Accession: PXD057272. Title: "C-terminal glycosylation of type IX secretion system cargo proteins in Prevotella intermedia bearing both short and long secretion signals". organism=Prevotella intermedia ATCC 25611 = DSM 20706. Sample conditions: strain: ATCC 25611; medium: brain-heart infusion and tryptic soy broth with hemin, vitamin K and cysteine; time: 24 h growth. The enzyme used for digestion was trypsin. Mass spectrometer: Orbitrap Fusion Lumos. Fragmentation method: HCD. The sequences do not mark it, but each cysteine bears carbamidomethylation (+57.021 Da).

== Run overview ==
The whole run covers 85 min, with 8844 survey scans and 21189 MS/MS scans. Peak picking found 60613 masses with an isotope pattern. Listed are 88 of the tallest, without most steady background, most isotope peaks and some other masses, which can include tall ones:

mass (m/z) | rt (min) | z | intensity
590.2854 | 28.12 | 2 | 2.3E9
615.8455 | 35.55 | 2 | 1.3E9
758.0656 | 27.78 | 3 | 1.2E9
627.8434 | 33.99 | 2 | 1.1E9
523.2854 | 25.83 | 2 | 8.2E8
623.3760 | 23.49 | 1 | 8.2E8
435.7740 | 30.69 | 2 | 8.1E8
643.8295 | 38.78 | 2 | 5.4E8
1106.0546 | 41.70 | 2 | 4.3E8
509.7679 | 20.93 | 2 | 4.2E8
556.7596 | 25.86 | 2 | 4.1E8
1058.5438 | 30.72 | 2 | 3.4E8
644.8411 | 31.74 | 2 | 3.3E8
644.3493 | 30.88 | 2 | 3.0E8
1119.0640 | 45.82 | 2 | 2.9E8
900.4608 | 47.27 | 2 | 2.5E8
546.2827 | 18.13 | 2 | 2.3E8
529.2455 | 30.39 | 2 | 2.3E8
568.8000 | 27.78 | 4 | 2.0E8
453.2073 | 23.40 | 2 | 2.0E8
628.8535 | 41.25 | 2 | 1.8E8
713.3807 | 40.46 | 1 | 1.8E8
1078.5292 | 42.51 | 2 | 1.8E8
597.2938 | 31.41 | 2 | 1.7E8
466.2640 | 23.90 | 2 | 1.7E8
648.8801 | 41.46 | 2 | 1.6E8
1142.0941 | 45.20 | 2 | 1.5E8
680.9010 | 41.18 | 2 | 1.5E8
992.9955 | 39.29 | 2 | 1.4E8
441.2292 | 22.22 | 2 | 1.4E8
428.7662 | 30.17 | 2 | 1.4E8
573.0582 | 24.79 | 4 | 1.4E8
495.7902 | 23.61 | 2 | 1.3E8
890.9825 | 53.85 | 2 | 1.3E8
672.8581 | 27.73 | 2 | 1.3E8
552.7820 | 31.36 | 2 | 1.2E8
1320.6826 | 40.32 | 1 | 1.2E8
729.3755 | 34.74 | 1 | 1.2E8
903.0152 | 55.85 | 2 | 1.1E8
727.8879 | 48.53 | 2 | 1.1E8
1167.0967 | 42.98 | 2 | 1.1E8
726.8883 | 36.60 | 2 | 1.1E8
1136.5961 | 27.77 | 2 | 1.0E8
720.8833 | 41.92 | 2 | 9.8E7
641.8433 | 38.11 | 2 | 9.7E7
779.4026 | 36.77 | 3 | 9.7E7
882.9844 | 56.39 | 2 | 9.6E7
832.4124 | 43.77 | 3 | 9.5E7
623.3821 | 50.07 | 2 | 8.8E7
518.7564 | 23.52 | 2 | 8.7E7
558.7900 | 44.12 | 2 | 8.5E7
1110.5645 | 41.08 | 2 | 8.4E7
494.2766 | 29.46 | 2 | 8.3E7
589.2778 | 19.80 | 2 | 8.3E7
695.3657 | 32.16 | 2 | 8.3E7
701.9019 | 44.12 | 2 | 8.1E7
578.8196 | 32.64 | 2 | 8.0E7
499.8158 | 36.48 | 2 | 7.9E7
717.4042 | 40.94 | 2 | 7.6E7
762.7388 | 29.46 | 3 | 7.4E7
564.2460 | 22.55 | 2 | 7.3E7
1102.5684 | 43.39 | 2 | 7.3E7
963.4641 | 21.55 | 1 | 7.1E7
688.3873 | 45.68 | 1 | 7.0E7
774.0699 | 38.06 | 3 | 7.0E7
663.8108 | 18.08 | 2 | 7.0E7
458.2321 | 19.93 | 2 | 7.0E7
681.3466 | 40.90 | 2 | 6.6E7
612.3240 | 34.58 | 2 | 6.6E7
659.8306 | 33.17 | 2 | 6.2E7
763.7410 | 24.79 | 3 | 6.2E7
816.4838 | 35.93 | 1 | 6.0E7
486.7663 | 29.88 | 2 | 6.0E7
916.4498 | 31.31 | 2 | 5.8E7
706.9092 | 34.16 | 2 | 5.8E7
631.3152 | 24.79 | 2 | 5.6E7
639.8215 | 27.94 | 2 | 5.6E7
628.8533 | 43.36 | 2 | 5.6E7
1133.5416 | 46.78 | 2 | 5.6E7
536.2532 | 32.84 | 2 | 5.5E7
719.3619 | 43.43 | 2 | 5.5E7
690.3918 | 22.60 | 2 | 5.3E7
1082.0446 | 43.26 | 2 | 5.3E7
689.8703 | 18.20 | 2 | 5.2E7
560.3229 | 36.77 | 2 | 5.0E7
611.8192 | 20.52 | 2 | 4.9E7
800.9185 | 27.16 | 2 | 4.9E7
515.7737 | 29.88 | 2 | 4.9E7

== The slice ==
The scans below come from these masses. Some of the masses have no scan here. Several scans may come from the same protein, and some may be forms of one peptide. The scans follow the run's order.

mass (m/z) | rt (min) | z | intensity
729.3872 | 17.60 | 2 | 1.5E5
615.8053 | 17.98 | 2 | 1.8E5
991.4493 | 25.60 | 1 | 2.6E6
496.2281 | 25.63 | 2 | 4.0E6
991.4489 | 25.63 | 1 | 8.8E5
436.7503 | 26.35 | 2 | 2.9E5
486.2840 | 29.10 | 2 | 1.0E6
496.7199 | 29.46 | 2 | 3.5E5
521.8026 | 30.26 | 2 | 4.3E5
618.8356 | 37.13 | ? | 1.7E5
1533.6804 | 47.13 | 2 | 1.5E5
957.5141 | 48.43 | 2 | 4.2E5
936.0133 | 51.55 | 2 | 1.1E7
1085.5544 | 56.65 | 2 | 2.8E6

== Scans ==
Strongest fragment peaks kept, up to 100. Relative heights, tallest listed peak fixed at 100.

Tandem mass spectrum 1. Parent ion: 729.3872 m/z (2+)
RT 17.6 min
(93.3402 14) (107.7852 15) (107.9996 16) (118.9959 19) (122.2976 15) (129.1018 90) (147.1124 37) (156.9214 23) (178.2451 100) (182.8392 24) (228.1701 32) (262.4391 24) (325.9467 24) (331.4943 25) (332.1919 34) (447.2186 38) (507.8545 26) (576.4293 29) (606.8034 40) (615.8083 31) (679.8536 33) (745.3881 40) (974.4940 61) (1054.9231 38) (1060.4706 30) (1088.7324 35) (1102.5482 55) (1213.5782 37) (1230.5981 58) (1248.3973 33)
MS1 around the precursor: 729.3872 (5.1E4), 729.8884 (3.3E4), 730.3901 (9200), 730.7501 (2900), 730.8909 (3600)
Sequence: VKQQTQAQVDNAK 99%
Source protein: OmpA-like domain-containing protein (CTM59_10455, A0A2M8TKR7)
Peak identities:
147.1124  y1 +K
332.1919  y3 +NA
447.2186  y4 +D
745.3881  y7 +AQV
974.4940  y9 +TQ
1102.5482  y10 +Q
1230.5981  y11 +Q
615.8083  y11 2+
679.8536  y12 2+ +K
228.1701  b2 +VK
129.1018  y1-H2O
1213.5782  y11-NH3
606.8034  y11-H2O 2+

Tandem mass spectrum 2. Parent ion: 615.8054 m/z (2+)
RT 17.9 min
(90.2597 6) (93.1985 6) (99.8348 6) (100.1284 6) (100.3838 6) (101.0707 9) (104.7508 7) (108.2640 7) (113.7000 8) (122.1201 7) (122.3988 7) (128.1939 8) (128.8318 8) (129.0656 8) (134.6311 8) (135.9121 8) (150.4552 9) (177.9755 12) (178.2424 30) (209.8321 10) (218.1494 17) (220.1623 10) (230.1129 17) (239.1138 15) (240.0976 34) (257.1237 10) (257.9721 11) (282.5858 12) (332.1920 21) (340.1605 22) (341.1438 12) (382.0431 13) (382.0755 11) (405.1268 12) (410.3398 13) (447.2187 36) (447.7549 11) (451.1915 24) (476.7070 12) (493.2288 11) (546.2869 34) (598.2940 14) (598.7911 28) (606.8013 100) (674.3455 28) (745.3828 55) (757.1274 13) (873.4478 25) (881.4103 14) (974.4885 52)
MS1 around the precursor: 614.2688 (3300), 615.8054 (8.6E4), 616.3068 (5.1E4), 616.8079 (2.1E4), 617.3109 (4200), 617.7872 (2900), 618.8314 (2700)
Compared with scan 1, the neutral mass is about 227.16 Da lighter. Recurring here: scan 1's y3, y4, y7 and y9.
Sequence: QQTQAQVDNAK 99%
Source protein: OmpA-like domain-containing protein (CTM59_10455, A0A2M8TKR7)
Peak identities:
218.1494  y2 +AK
332.1920  y3 +N
447.2187  y4 +D
546.2869  y5 +V
674.3455  y6 +Q
745.3828  y7 +A
873.4478  y8 +Q
974.4885  y9 +T
257.1237  b2 +QQ
239.1138  b2-H2O
240.0976  b2-NH3
340.1605  b3-H2O
341.1438  b3-NH3
881.4103  b8-H2O
101.0707  a1
606.8013  parent-H2O 2+
230.1129  internal-QT

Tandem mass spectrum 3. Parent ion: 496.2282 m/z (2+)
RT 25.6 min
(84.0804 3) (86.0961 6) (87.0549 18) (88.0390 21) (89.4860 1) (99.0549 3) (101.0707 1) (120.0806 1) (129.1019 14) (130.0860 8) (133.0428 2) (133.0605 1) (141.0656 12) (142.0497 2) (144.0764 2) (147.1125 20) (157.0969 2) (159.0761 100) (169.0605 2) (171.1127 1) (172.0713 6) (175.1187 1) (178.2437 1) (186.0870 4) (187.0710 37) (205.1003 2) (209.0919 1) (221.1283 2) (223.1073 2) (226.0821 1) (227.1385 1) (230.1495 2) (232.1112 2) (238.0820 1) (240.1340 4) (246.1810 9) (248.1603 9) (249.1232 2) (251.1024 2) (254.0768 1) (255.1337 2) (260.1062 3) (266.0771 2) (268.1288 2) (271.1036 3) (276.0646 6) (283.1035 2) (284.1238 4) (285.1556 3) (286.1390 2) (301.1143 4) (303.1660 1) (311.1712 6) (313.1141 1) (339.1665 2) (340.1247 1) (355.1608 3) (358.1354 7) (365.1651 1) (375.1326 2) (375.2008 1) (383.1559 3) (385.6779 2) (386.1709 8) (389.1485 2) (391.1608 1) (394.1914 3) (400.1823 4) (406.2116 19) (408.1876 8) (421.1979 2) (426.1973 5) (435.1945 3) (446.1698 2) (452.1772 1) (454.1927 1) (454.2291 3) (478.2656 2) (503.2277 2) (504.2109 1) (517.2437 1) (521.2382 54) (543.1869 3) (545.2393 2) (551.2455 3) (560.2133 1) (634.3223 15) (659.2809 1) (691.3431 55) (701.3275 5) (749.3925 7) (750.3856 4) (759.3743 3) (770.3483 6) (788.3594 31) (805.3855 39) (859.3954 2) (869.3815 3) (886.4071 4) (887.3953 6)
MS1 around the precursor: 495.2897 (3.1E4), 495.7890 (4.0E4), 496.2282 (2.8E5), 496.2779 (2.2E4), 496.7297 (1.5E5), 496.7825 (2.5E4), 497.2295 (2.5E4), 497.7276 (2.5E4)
Sequence: DANGLDCVK 99%
Source protein: OmpA-like domain-containing protein (CTM59_10455, A0A2M8TKR7)
Peak identities:
147.1125  y1 +K
246.1810  y2 +V
406.2116  y3 +C
521.2382  y4 +D
634.3223  y5 +L
691.3431  y6 +G
805.3855  y7 +N
187.0710  b2 +DA
301.1143  b3 +N
358.1354  b4 +G
129.1019  y1-H2O
130.0860  y1-NH3
503.2277  y4-H2O
504.2109  y4-NH3
788.3594  y7-NH3
394.1914  y7-H2O 2+
859.3954  y8-NH3
169.0605  b2-H2O
283.1035  b3-H2O
340.1247  b4-H2O
454.1927  b5-NH3
88.0390  a1
159.0761  a2
144.0764  internal-NG-CO
171.1127  internal-GL
172.0713  internal-NG
186.0870  internal-AN
232.1112  internal-CV-CO
260.1062  internal-CV
276.0646  internal-DC
285.1556  internal-NGL
286.1390  internal-GLD
375.1326  internal-DCV
389.1485  internal-LDC
400.1823  internal-NGLD
446.1698  internal-GLDC
84.0804  imm. K-NH3
86.0961  imm. L/I
87.0549  imm. N
133.0428  imm. C(cam)

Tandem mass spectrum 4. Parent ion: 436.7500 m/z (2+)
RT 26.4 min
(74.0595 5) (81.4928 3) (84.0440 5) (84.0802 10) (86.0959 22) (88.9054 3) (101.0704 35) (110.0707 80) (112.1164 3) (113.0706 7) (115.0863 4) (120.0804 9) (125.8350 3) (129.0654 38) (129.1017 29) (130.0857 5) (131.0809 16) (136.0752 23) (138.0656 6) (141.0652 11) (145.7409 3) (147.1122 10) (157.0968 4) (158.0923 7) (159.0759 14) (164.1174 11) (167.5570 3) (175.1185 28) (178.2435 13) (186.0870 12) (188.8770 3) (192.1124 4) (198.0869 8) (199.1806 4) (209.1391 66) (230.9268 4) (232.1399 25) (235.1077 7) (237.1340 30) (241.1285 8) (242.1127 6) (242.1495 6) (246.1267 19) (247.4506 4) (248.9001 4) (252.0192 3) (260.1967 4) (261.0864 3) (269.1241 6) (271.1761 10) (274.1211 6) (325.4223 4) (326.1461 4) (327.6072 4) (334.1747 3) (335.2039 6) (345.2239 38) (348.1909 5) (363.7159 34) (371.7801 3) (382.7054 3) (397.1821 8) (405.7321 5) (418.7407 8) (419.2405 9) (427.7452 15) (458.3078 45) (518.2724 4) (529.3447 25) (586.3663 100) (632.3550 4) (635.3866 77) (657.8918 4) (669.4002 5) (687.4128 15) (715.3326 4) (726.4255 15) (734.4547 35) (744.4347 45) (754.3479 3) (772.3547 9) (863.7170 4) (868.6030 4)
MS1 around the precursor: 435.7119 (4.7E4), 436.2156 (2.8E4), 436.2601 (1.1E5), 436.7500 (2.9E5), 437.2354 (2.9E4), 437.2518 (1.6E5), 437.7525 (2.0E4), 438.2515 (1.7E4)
Sequence: GAGTGALIGR 99%
Source protein: OmpA-like domain-containing protein (CTM59_10455, A0A2M8TKR7)
Peak identities:
175.1185  y1 +R
232.1399  y2 +G
345.2239  y3 +I
458.3078  y4 +L
529.3447  y5 +A
586.3663  y6 +G
687.4128  y7 +T
744.4347  y8 +G
129.0654  b2 +GA
186.0870  b3 +G
669.4002  y7-H2O
335.2039  y7-H2O 2+
726.4255  y8-H2O
363.7159  y8-H2O 2+
269.1241  b4-H2O
326.1461  b5-H2O
397.1821  b6-H2O
101.0704  a2
158.0923  a3
427.7452  parent-H2O 2+
131.0809  internal-GT-CO
141.0652  internal-GT-H2O
159.0759  internal-GT
242.1495  internal-GAL
74.0595  imm. T
86.0959  imm. L/I

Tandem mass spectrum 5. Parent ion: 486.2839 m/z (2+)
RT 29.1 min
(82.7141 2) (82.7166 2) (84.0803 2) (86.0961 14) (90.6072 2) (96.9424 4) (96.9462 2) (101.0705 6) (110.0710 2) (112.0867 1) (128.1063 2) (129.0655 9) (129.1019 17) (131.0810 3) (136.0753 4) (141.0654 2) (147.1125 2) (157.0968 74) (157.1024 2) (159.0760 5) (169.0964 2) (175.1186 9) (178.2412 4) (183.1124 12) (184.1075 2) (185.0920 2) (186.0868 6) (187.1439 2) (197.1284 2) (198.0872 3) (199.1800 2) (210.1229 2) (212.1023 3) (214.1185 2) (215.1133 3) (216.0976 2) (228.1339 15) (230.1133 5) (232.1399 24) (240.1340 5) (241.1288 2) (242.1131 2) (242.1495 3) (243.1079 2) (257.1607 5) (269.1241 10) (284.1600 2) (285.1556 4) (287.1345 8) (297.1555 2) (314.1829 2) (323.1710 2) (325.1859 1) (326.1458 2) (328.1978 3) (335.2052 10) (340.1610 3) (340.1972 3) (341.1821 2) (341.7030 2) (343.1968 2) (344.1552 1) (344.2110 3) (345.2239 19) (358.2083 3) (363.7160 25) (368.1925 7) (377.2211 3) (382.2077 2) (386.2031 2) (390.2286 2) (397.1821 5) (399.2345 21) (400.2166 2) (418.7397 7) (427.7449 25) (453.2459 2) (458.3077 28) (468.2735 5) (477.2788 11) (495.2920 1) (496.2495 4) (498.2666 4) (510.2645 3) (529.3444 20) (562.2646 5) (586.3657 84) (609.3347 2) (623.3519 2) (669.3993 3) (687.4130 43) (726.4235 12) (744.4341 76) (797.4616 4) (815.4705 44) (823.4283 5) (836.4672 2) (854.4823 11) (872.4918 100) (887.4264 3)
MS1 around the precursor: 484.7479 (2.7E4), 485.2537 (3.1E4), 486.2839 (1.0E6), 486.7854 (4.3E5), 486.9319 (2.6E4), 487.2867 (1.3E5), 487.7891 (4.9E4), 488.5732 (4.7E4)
Compared with scan 4, the neutral mass is about 99.07 Da heavier. The peaks in common include scan 4's y1, y2, y3, y4, y5, y6, y7 and y8. Shifted by that mass: scan 4's b2 to 228.1339 (b3 here), b3 to 285.1556 (b4 here).
Sequence: VGAGTGALIGR 99%
Source protein: OmpA-like domain-containing protein (CTM59_10455, A0A2M8TKR7)
Peak identities:
175.1186  y1 +R
232.1399  y2 +G
345.2239  y3 +I
458.3077  y4 +L
529.3444  y5 +A
586.3657  y6 +G
687.4130  y7 +T
344.2110  y7 2+
744.4341  y8 +G
815.4705  y9 +A
872.4918  y10 +G
157.0968  b2 +VG
228.1339  b3 +A
285.1556  b4 +G
386.2031  b5 +T
215.1133  y2-NH3
328.1978  y3-NH3
669.3993  y7-H2O
335.2052  y7-H2O 2+
726.4235  y8-H2O
363.7160  y8-H2O 2+
399.2345  y9-H2O 2+
854.4823  y10-H2O
427.7449  y10-H2O 2+
210.1229  b3-H2O
368.1925  b5-H2O
496.2495  b7-H2O
609.3347  b8-H2O
129.1019  a2
257.1607  a4
358.2083  a5
477.2788  parent-H2O 2+
101.0705  internal-GA-CO
129.0655  internal-GA
131.0810  internal-GT-CO
141.0654  internal-GT-H2O
159.0760  internal-GT
186.0868  internal-GAG
198.0872  internal-GTG-H2O
212.1023  internal-AGT-H2O
216.0976  internal-GTG
230.1133  internal-AGT
242.1495  internal-GAL
287.1345  internal-GAGT
343.1968  internal-TGAL
86.0961  imm. L/I
112.0867  imm. R-NH3

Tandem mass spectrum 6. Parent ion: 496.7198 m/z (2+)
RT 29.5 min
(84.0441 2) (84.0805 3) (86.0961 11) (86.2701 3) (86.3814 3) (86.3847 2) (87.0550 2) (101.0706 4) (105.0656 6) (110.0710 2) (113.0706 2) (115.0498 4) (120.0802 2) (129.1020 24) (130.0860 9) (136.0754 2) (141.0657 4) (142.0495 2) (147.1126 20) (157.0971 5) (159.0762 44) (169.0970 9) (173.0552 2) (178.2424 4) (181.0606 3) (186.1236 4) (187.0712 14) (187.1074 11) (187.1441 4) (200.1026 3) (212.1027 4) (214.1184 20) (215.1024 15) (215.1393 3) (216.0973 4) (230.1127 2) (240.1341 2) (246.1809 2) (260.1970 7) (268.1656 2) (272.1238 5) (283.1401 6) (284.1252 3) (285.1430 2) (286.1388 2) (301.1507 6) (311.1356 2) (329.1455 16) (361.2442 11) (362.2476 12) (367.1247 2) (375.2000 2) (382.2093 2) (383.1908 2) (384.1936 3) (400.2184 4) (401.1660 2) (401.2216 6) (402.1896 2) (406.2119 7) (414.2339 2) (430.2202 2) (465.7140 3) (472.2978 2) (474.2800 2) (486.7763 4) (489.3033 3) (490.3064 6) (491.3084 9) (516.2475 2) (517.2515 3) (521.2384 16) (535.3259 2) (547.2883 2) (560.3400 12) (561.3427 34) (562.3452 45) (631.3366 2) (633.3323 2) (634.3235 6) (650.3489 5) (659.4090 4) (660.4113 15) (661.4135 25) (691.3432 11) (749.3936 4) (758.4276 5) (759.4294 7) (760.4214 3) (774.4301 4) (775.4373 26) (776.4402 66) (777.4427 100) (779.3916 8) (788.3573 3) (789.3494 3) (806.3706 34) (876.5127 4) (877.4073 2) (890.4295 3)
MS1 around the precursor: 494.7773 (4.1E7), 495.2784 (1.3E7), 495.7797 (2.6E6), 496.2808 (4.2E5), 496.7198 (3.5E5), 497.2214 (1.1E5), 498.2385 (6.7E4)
Against scan 3, the neutral mass is about 0.98 Da heavier. The peaks in common include scan 3's b2, y1, y2, y3, y4, y5 and y6. Moved by the same mass: scan 3's y7 to 806.3706.
Sequence: DAN(+0.98)GLDCVK 99%
Source protein: OmpA-like domain-containing protein (CTM59_10455, A0A2M8TKR7)
Peak identities:
147.1126  y1 +K
246.1809  y2 +V
406.2119  y3 +C
521.2384  y4 +D
634.3235  y5 +L
691.3432  y6 +G
806.3706  y7 +N(+0.98)
877.4073  y8 +A
187.0712  b2 +DA
129.1020  y1-H2O
130.0860  y1-NH3
788.3573  y7-H2O
789.3494  y7-NH3
159.0762  a2
286.1388  internal-N(+0.98)GL
401.1660  internal-N(+0.98)GLD
84.0805  imm. K-NH3
86.0961  imm. L/I

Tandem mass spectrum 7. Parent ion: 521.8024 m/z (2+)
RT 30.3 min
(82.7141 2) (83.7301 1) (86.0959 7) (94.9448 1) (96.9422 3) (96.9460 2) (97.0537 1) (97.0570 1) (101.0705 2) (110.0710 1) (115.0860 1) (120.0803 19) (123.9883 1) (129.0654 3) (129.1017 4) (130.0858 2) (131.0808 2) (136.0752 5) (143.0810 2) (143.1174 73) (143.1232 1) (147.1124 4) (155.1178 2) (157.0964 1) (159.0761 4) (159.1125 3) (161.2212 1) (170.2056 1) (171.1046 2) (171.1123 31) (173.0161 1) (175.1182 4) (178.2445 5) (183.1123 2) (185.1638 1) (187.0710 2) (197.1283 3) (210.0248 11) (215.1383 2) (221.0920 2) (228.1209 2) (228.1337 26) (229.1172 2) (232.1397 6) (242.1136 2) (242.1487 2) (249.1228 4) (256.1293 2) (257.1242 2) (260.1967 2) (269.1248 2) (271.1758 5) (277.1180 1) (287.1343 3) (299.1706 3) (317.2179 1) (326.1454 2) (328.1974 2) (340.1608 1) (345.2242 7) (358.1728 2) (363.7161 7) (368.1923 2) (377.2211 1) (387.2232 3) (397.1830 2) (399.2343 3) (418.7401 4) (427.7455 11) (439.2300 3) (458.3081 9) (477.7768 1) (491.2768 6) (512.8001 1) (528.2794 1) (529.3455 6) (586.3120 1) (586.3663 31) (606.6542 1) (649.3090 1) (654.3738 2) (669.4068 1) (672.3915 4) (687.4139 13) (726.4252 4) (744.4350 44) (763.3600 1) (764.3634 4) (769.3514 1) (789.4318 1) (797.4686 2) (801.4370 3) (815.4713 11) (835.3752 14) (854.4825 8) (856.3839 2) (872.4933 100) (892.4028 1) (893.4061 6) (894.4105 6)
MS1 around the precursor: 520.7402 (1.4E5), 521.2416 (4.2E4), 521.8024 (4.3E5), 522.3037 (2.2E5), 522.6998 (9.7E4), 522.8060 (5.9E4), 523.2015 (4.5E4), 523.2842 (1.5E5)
Relative to scan 5, this peptide measures about 71.04 Da heavier. The peaks in common include that scan's y3, y4, y5, y6, y7, y8, y9 and y10. Moved by the same mass: scan 5's b2 to 228.1337 (b3 here), b3 to 299.1706 (b4 here).
Sequence: AVGAGTGALIGR 99%
Source protein: OmpA-like domain-containing protein (CTM59_10455, A0A2M8TKR7)
Peak identities:
175.1182  y1 +R
232.1397  y2 +G
345.2242  y3 +I
458.3081  y4 +L
529.3455  y5 +A
586.3663  y6 +G
687.4139  y7 +T
744.4350  y8 +G
815.4713  y9 +A
872.4933  y10 +G
171.1123  b2 +AV
228.1337  b3 +G
299.1706  b4 +A
328.1974  y3-NH3
669.4068  y7-H2O
726.4252  y8-H2O
363.7161  y8-H2O 2+
797.4686  y9-H2O
399.2343  y9-H2O 2+
854.4825  y10-H2O
427.7455  y10-H2O 2+
439.2300  b6-H2O
143.1174  a2
271.1758  a4
512.8001  parent-H2O 2+
101.0705  internal-GA-CO
129.0654  internal-GA
129.1017  internal-VG-CO
131.0808  internal-GT-CO
157.0964  internal-VG
159.0761  internal-GT
242.1487  internal-GAL
287.1343  internal-GAGT
86.0959  imm. L/I

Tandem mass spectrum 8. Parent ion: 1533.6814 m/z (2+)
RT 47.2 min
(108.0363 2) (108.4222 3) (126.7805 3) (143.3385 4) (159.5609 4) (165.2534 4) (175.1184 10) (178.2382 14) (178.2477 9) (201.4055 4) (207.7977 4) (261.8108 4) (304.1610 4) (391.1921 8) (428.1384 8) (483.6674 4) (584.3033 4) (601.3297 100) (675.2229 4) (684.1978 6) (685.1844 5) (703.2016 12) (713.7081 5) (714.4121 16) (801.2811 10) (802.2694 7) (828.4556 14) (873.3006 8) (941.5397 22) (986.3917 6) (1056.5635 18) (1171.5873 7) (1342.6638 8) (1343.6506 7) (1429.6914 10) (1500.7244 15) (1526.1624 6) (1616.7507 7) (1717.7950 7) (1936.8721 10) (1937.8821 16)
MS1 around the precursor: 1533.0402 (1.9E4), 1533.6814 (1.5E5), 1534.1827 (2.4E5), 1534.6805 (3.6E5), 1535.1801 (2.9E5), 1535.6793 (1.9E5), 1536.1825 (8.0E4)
Sequence: QNSDCDVAIQGYTDASGNNDINIPLSER 90%
Source protein: a variant or close relative of OmpA-like domain-containing protein (CTM59_10455, A0A2M8TKR7)
Peak identities:
175.1184  y1 +R
304.1610  y2 +E
391.1921  y3 +S
601.3297  y5 +PL
714.4121  y6 +I
828.4556  y7 +N
941.5397  y8 +I
1056.5635  y9 +D
584.3033  y5-NH3
428.1384  b4-NH3
703.2016  b6-NH3
801.2811  b7-H2O
802.2694  b7-NH3
873.3006  b8-NH3
986.3917  b9-NH3

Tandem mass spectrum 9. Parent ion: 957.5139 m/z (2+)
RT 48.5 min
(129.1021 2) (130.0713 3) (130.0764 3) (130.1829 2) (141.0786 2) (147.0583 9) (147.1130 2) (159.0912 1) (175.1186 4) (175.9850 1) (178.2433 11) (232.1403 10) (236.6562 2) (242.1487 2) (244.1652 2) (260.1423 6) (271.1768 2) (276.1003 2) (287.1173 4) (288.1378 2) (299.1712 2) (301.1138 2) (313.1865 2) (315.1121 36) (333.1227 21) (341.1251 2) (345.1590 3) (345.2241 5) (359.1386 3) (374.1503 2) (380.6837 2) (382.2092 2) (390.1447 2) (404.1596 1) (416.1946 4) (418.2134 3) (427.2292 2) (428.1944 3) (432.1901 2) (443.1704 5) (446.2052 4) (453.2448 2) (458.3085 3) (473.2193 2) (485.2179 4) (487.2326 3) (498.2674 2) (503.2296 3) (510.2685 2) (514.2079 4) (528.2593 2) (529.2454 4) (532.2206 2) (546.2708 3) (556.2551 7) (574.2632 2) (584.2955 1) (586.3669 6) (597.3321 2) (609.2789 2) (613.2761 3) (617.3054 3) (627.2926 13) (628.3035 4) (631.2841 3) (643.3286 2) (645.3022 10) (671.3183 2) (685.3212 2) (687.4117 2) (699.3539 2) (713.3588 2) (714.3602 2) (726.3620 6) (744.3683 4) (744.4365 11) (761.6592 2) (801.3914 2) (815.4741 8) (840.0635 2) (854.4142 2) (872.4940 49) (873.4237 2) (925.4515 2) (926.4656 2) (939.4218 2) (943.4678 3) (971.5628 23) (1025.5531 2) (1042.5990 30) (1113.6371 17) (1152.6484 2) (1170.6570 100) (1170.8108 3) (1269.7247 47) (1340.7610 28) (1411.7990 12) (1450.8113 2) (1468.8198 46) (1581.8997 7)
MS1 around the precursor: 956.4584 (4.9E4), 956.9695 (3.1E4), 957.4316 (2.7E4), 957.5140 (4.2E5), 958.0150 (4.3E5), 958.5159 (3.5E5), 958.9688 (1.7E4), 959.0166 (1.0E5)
Sequence: not identified

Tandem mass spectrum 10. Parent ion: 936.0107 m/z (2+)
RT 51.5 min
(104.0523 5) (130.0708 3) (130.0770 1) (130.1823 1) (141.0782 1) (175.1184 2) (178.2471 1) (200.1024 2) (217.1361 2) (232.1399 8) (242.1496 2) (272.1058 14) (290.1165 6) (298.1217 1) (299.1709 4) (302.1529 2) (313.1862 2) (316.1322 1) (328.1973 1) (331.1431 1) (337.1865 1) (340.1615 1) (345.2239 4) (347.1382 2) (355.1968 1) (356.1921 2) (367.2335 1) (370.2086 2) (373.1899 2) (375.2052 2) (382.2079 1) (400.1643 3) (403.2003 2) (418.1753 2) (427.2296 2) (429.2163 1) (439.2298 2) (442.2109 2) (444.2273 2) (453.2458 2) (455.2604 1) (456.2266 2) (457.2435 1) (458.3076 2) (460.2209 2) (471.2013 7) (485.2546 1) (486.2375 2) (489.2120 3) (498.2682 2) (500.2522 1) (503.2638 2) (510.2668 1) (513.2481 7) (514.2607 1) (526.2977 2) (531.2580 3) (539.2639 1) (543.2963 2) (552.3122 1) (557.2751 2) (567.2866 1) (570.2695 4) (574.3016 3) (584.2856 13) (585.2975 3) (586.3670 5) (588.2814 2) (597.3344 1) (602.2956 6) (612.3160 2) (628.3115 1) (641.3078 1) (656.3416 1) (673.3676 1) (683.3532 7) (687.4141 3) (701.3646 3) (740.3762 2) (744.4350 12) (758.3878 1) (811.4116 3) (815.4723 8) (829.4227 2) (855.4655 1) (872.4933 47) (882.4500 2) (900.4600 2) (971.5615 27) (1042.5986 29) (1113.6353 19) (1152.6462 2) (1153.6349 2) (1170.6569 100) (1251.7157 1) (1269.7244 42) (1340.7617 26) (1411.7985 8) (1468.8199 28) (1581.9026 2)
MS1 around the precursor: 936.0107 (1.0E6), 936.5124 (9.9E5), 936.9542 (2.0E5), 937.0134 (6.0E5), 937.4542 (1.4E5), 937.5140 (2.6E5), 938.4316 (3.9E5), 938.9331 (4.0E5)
Against scan 7, the neutral mass is about 828.42 Da heavier. The peaks in common include that scan's y2, y3, y4, y6, y7, y8, y9 and y10.
Sequence: GTMIGAAVGAAVGAGTGALIGR 99%
Source protein: OmpA-like domain-containing protein (CTM59_10455, A0A2M8TKR7)
Peak identities:
175.1184  y1 +R
232.1399  y2 +G
345.2239  y3 +I
458.3076  y4 +L
586.3670  y6 +GA
687.4141  y7 +T
744.4350  y8 +G
815.4723  y9 +A
872.4933  y10 +G
971.5615  y11 +V
1042.5986  y12 +A
1113.6353  y13 +A
1170.6569  y14 +G
1269.7244  y15 +V
1340.7617  y16 +A
1411.7985  y17 +A
1468.8199  y18 +G
1581.9026  y19 +I
290.1165  b3 +GTM
403.2003  b4 +I
460.2209  b5 +G
531.2580  b6 +A
602.2956  b7 +A
701.3646  b8 +V
758.3878  b9 +G
829.4227  b10 +A
900.4600  b11 +A
328.1973  y3-NH3
855.4655  y10-NH3
1152.6462  y14-H2O
1153.6349  y14-NH3
1251.7157  y15-H2O
272.1058  b3-H2O
442.2109  b5-H2O
513.2481  b6-H2O
584.2856  b7-H2O
683.3532  b8-H2O
740.3762  b9-H2O
811.4116  b10-H2O
882.4500  b11-H2O
375.2052  a4
503.2638  a6
574.3016  a7
673.3676  a8
200.1024  internal-GAA
242.1496  internal-IGA
299.1709  internal-GAAV
302.1529  internal-MIG
313.1862  internal-IGAA
373.1899  internal-MIGA
104.0523  imm. M

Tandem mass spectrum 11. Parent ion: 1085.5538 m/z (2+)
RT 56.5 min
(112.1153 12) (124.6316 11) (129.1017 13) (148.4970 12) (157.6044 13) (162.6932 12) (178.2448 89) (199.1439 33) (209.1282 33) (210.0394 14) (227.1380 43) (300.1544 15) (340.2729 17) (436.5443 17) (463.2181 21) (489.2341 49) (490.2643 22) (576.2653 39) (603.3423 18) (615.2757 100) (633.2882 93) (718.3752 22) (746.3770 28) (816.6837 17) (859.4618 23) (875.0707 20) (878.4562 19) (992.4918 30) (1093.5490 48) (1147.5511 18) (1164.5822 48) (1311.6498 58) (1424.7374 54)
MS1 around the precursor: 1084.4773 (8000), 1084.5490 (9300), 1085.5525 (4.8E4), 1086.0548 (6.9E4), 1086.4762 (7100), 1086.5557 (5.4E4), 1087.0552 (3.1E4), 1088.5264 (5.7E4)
Sequence: (+26.02)-VTFDSGILFATNSSTLNASAK 90%
Source protein: OmpA-like domain-containing protein (CTM59_10455, A0A2M8TKR7)
Peak identities:
490.2643  y5
603.3423  y6 +L
878.4562  y9 +SST
992.4918  y10 +N
1093.5490  y11 +T
1164.5822  y12 +A
1311.6498  y13 +F
1424.7374  y14 +L
227.1380  b2 +(+26.02)-VT
489.2341  b4 +FD
576.2653  b5 +S
633.2882  b6 +G
746.3770  b7 +I
859.4618  b8 +L
129.1017  y1-H2O
1147.5511  y12-NH3
209.1282  b2-H2O
615.2757  b6-H2O
199.1439  a2
718.3752  a7

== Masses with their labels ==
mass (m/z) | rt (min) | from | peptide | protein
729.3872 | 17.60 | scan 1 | VKQQTQAQVDNAK | OmpA-like domain-containing protein (A0A2M8TKR7)
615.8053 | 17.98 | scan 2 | QQTQAQVDNAK | OmpA-like domain-containing protein (A0A2M8TKR7)
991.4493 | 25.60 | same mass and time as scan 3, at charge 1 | DANGLDCVK | OmpA-like domain-containing protein (A0A2M8TKR7)
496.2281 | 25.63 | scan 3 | DANGLDCVK | OmpA-like domain-containing protein (A0A2M8TKR7)
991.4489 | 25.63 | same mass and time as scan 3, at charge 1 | DANGLDCVK | OmpA-like domain-containing protein (A0A2M8TKR7)
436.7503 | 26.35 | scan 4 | GAGTGALIGR | OmpA-like domain-containing protein (A0A2M8TKR7)
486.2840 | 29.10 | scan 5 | VGAGTGALIGR | OmpA-like domain-containing protein (A0A2M8TKR7)
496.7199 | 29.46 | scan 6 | DAN(+0.98)GLDCVK | OmpA-like domain-containing protein (A0A2M8TKR7)
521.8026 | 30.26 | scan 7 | AVGAGTGALIGR | OmpA-like domain-containing protein (A0A2M8TKR7)
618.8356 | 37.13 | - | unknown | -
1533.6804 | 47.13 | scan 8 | QNSDCDVAIQGYTDASGNNDINIPLSER | a variant or close relative of OmpA-like domain-containing protein (A0A2M8TKR7)
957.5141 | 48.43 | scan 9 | unknown | -
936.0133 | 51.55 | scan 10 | GTMIGAAVGAAVGAGTGALIGR | OmpA-like domain-containing protein (A0A2M8TKR7)
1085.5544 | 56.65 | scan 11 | (+26.02)-VTFDSGILFATNSSTLNASAK | OmpA-like domain-containing protein (A0A2M8TKR7)

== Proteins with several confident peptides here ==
- Scans 1, 2, 3, 4, 5, 6, 7, 8, 10 and 11: 9 peptides of OmpA-like domain-containing protein (CTM59_10455, A0A2M8TKR7) or of its close relatives.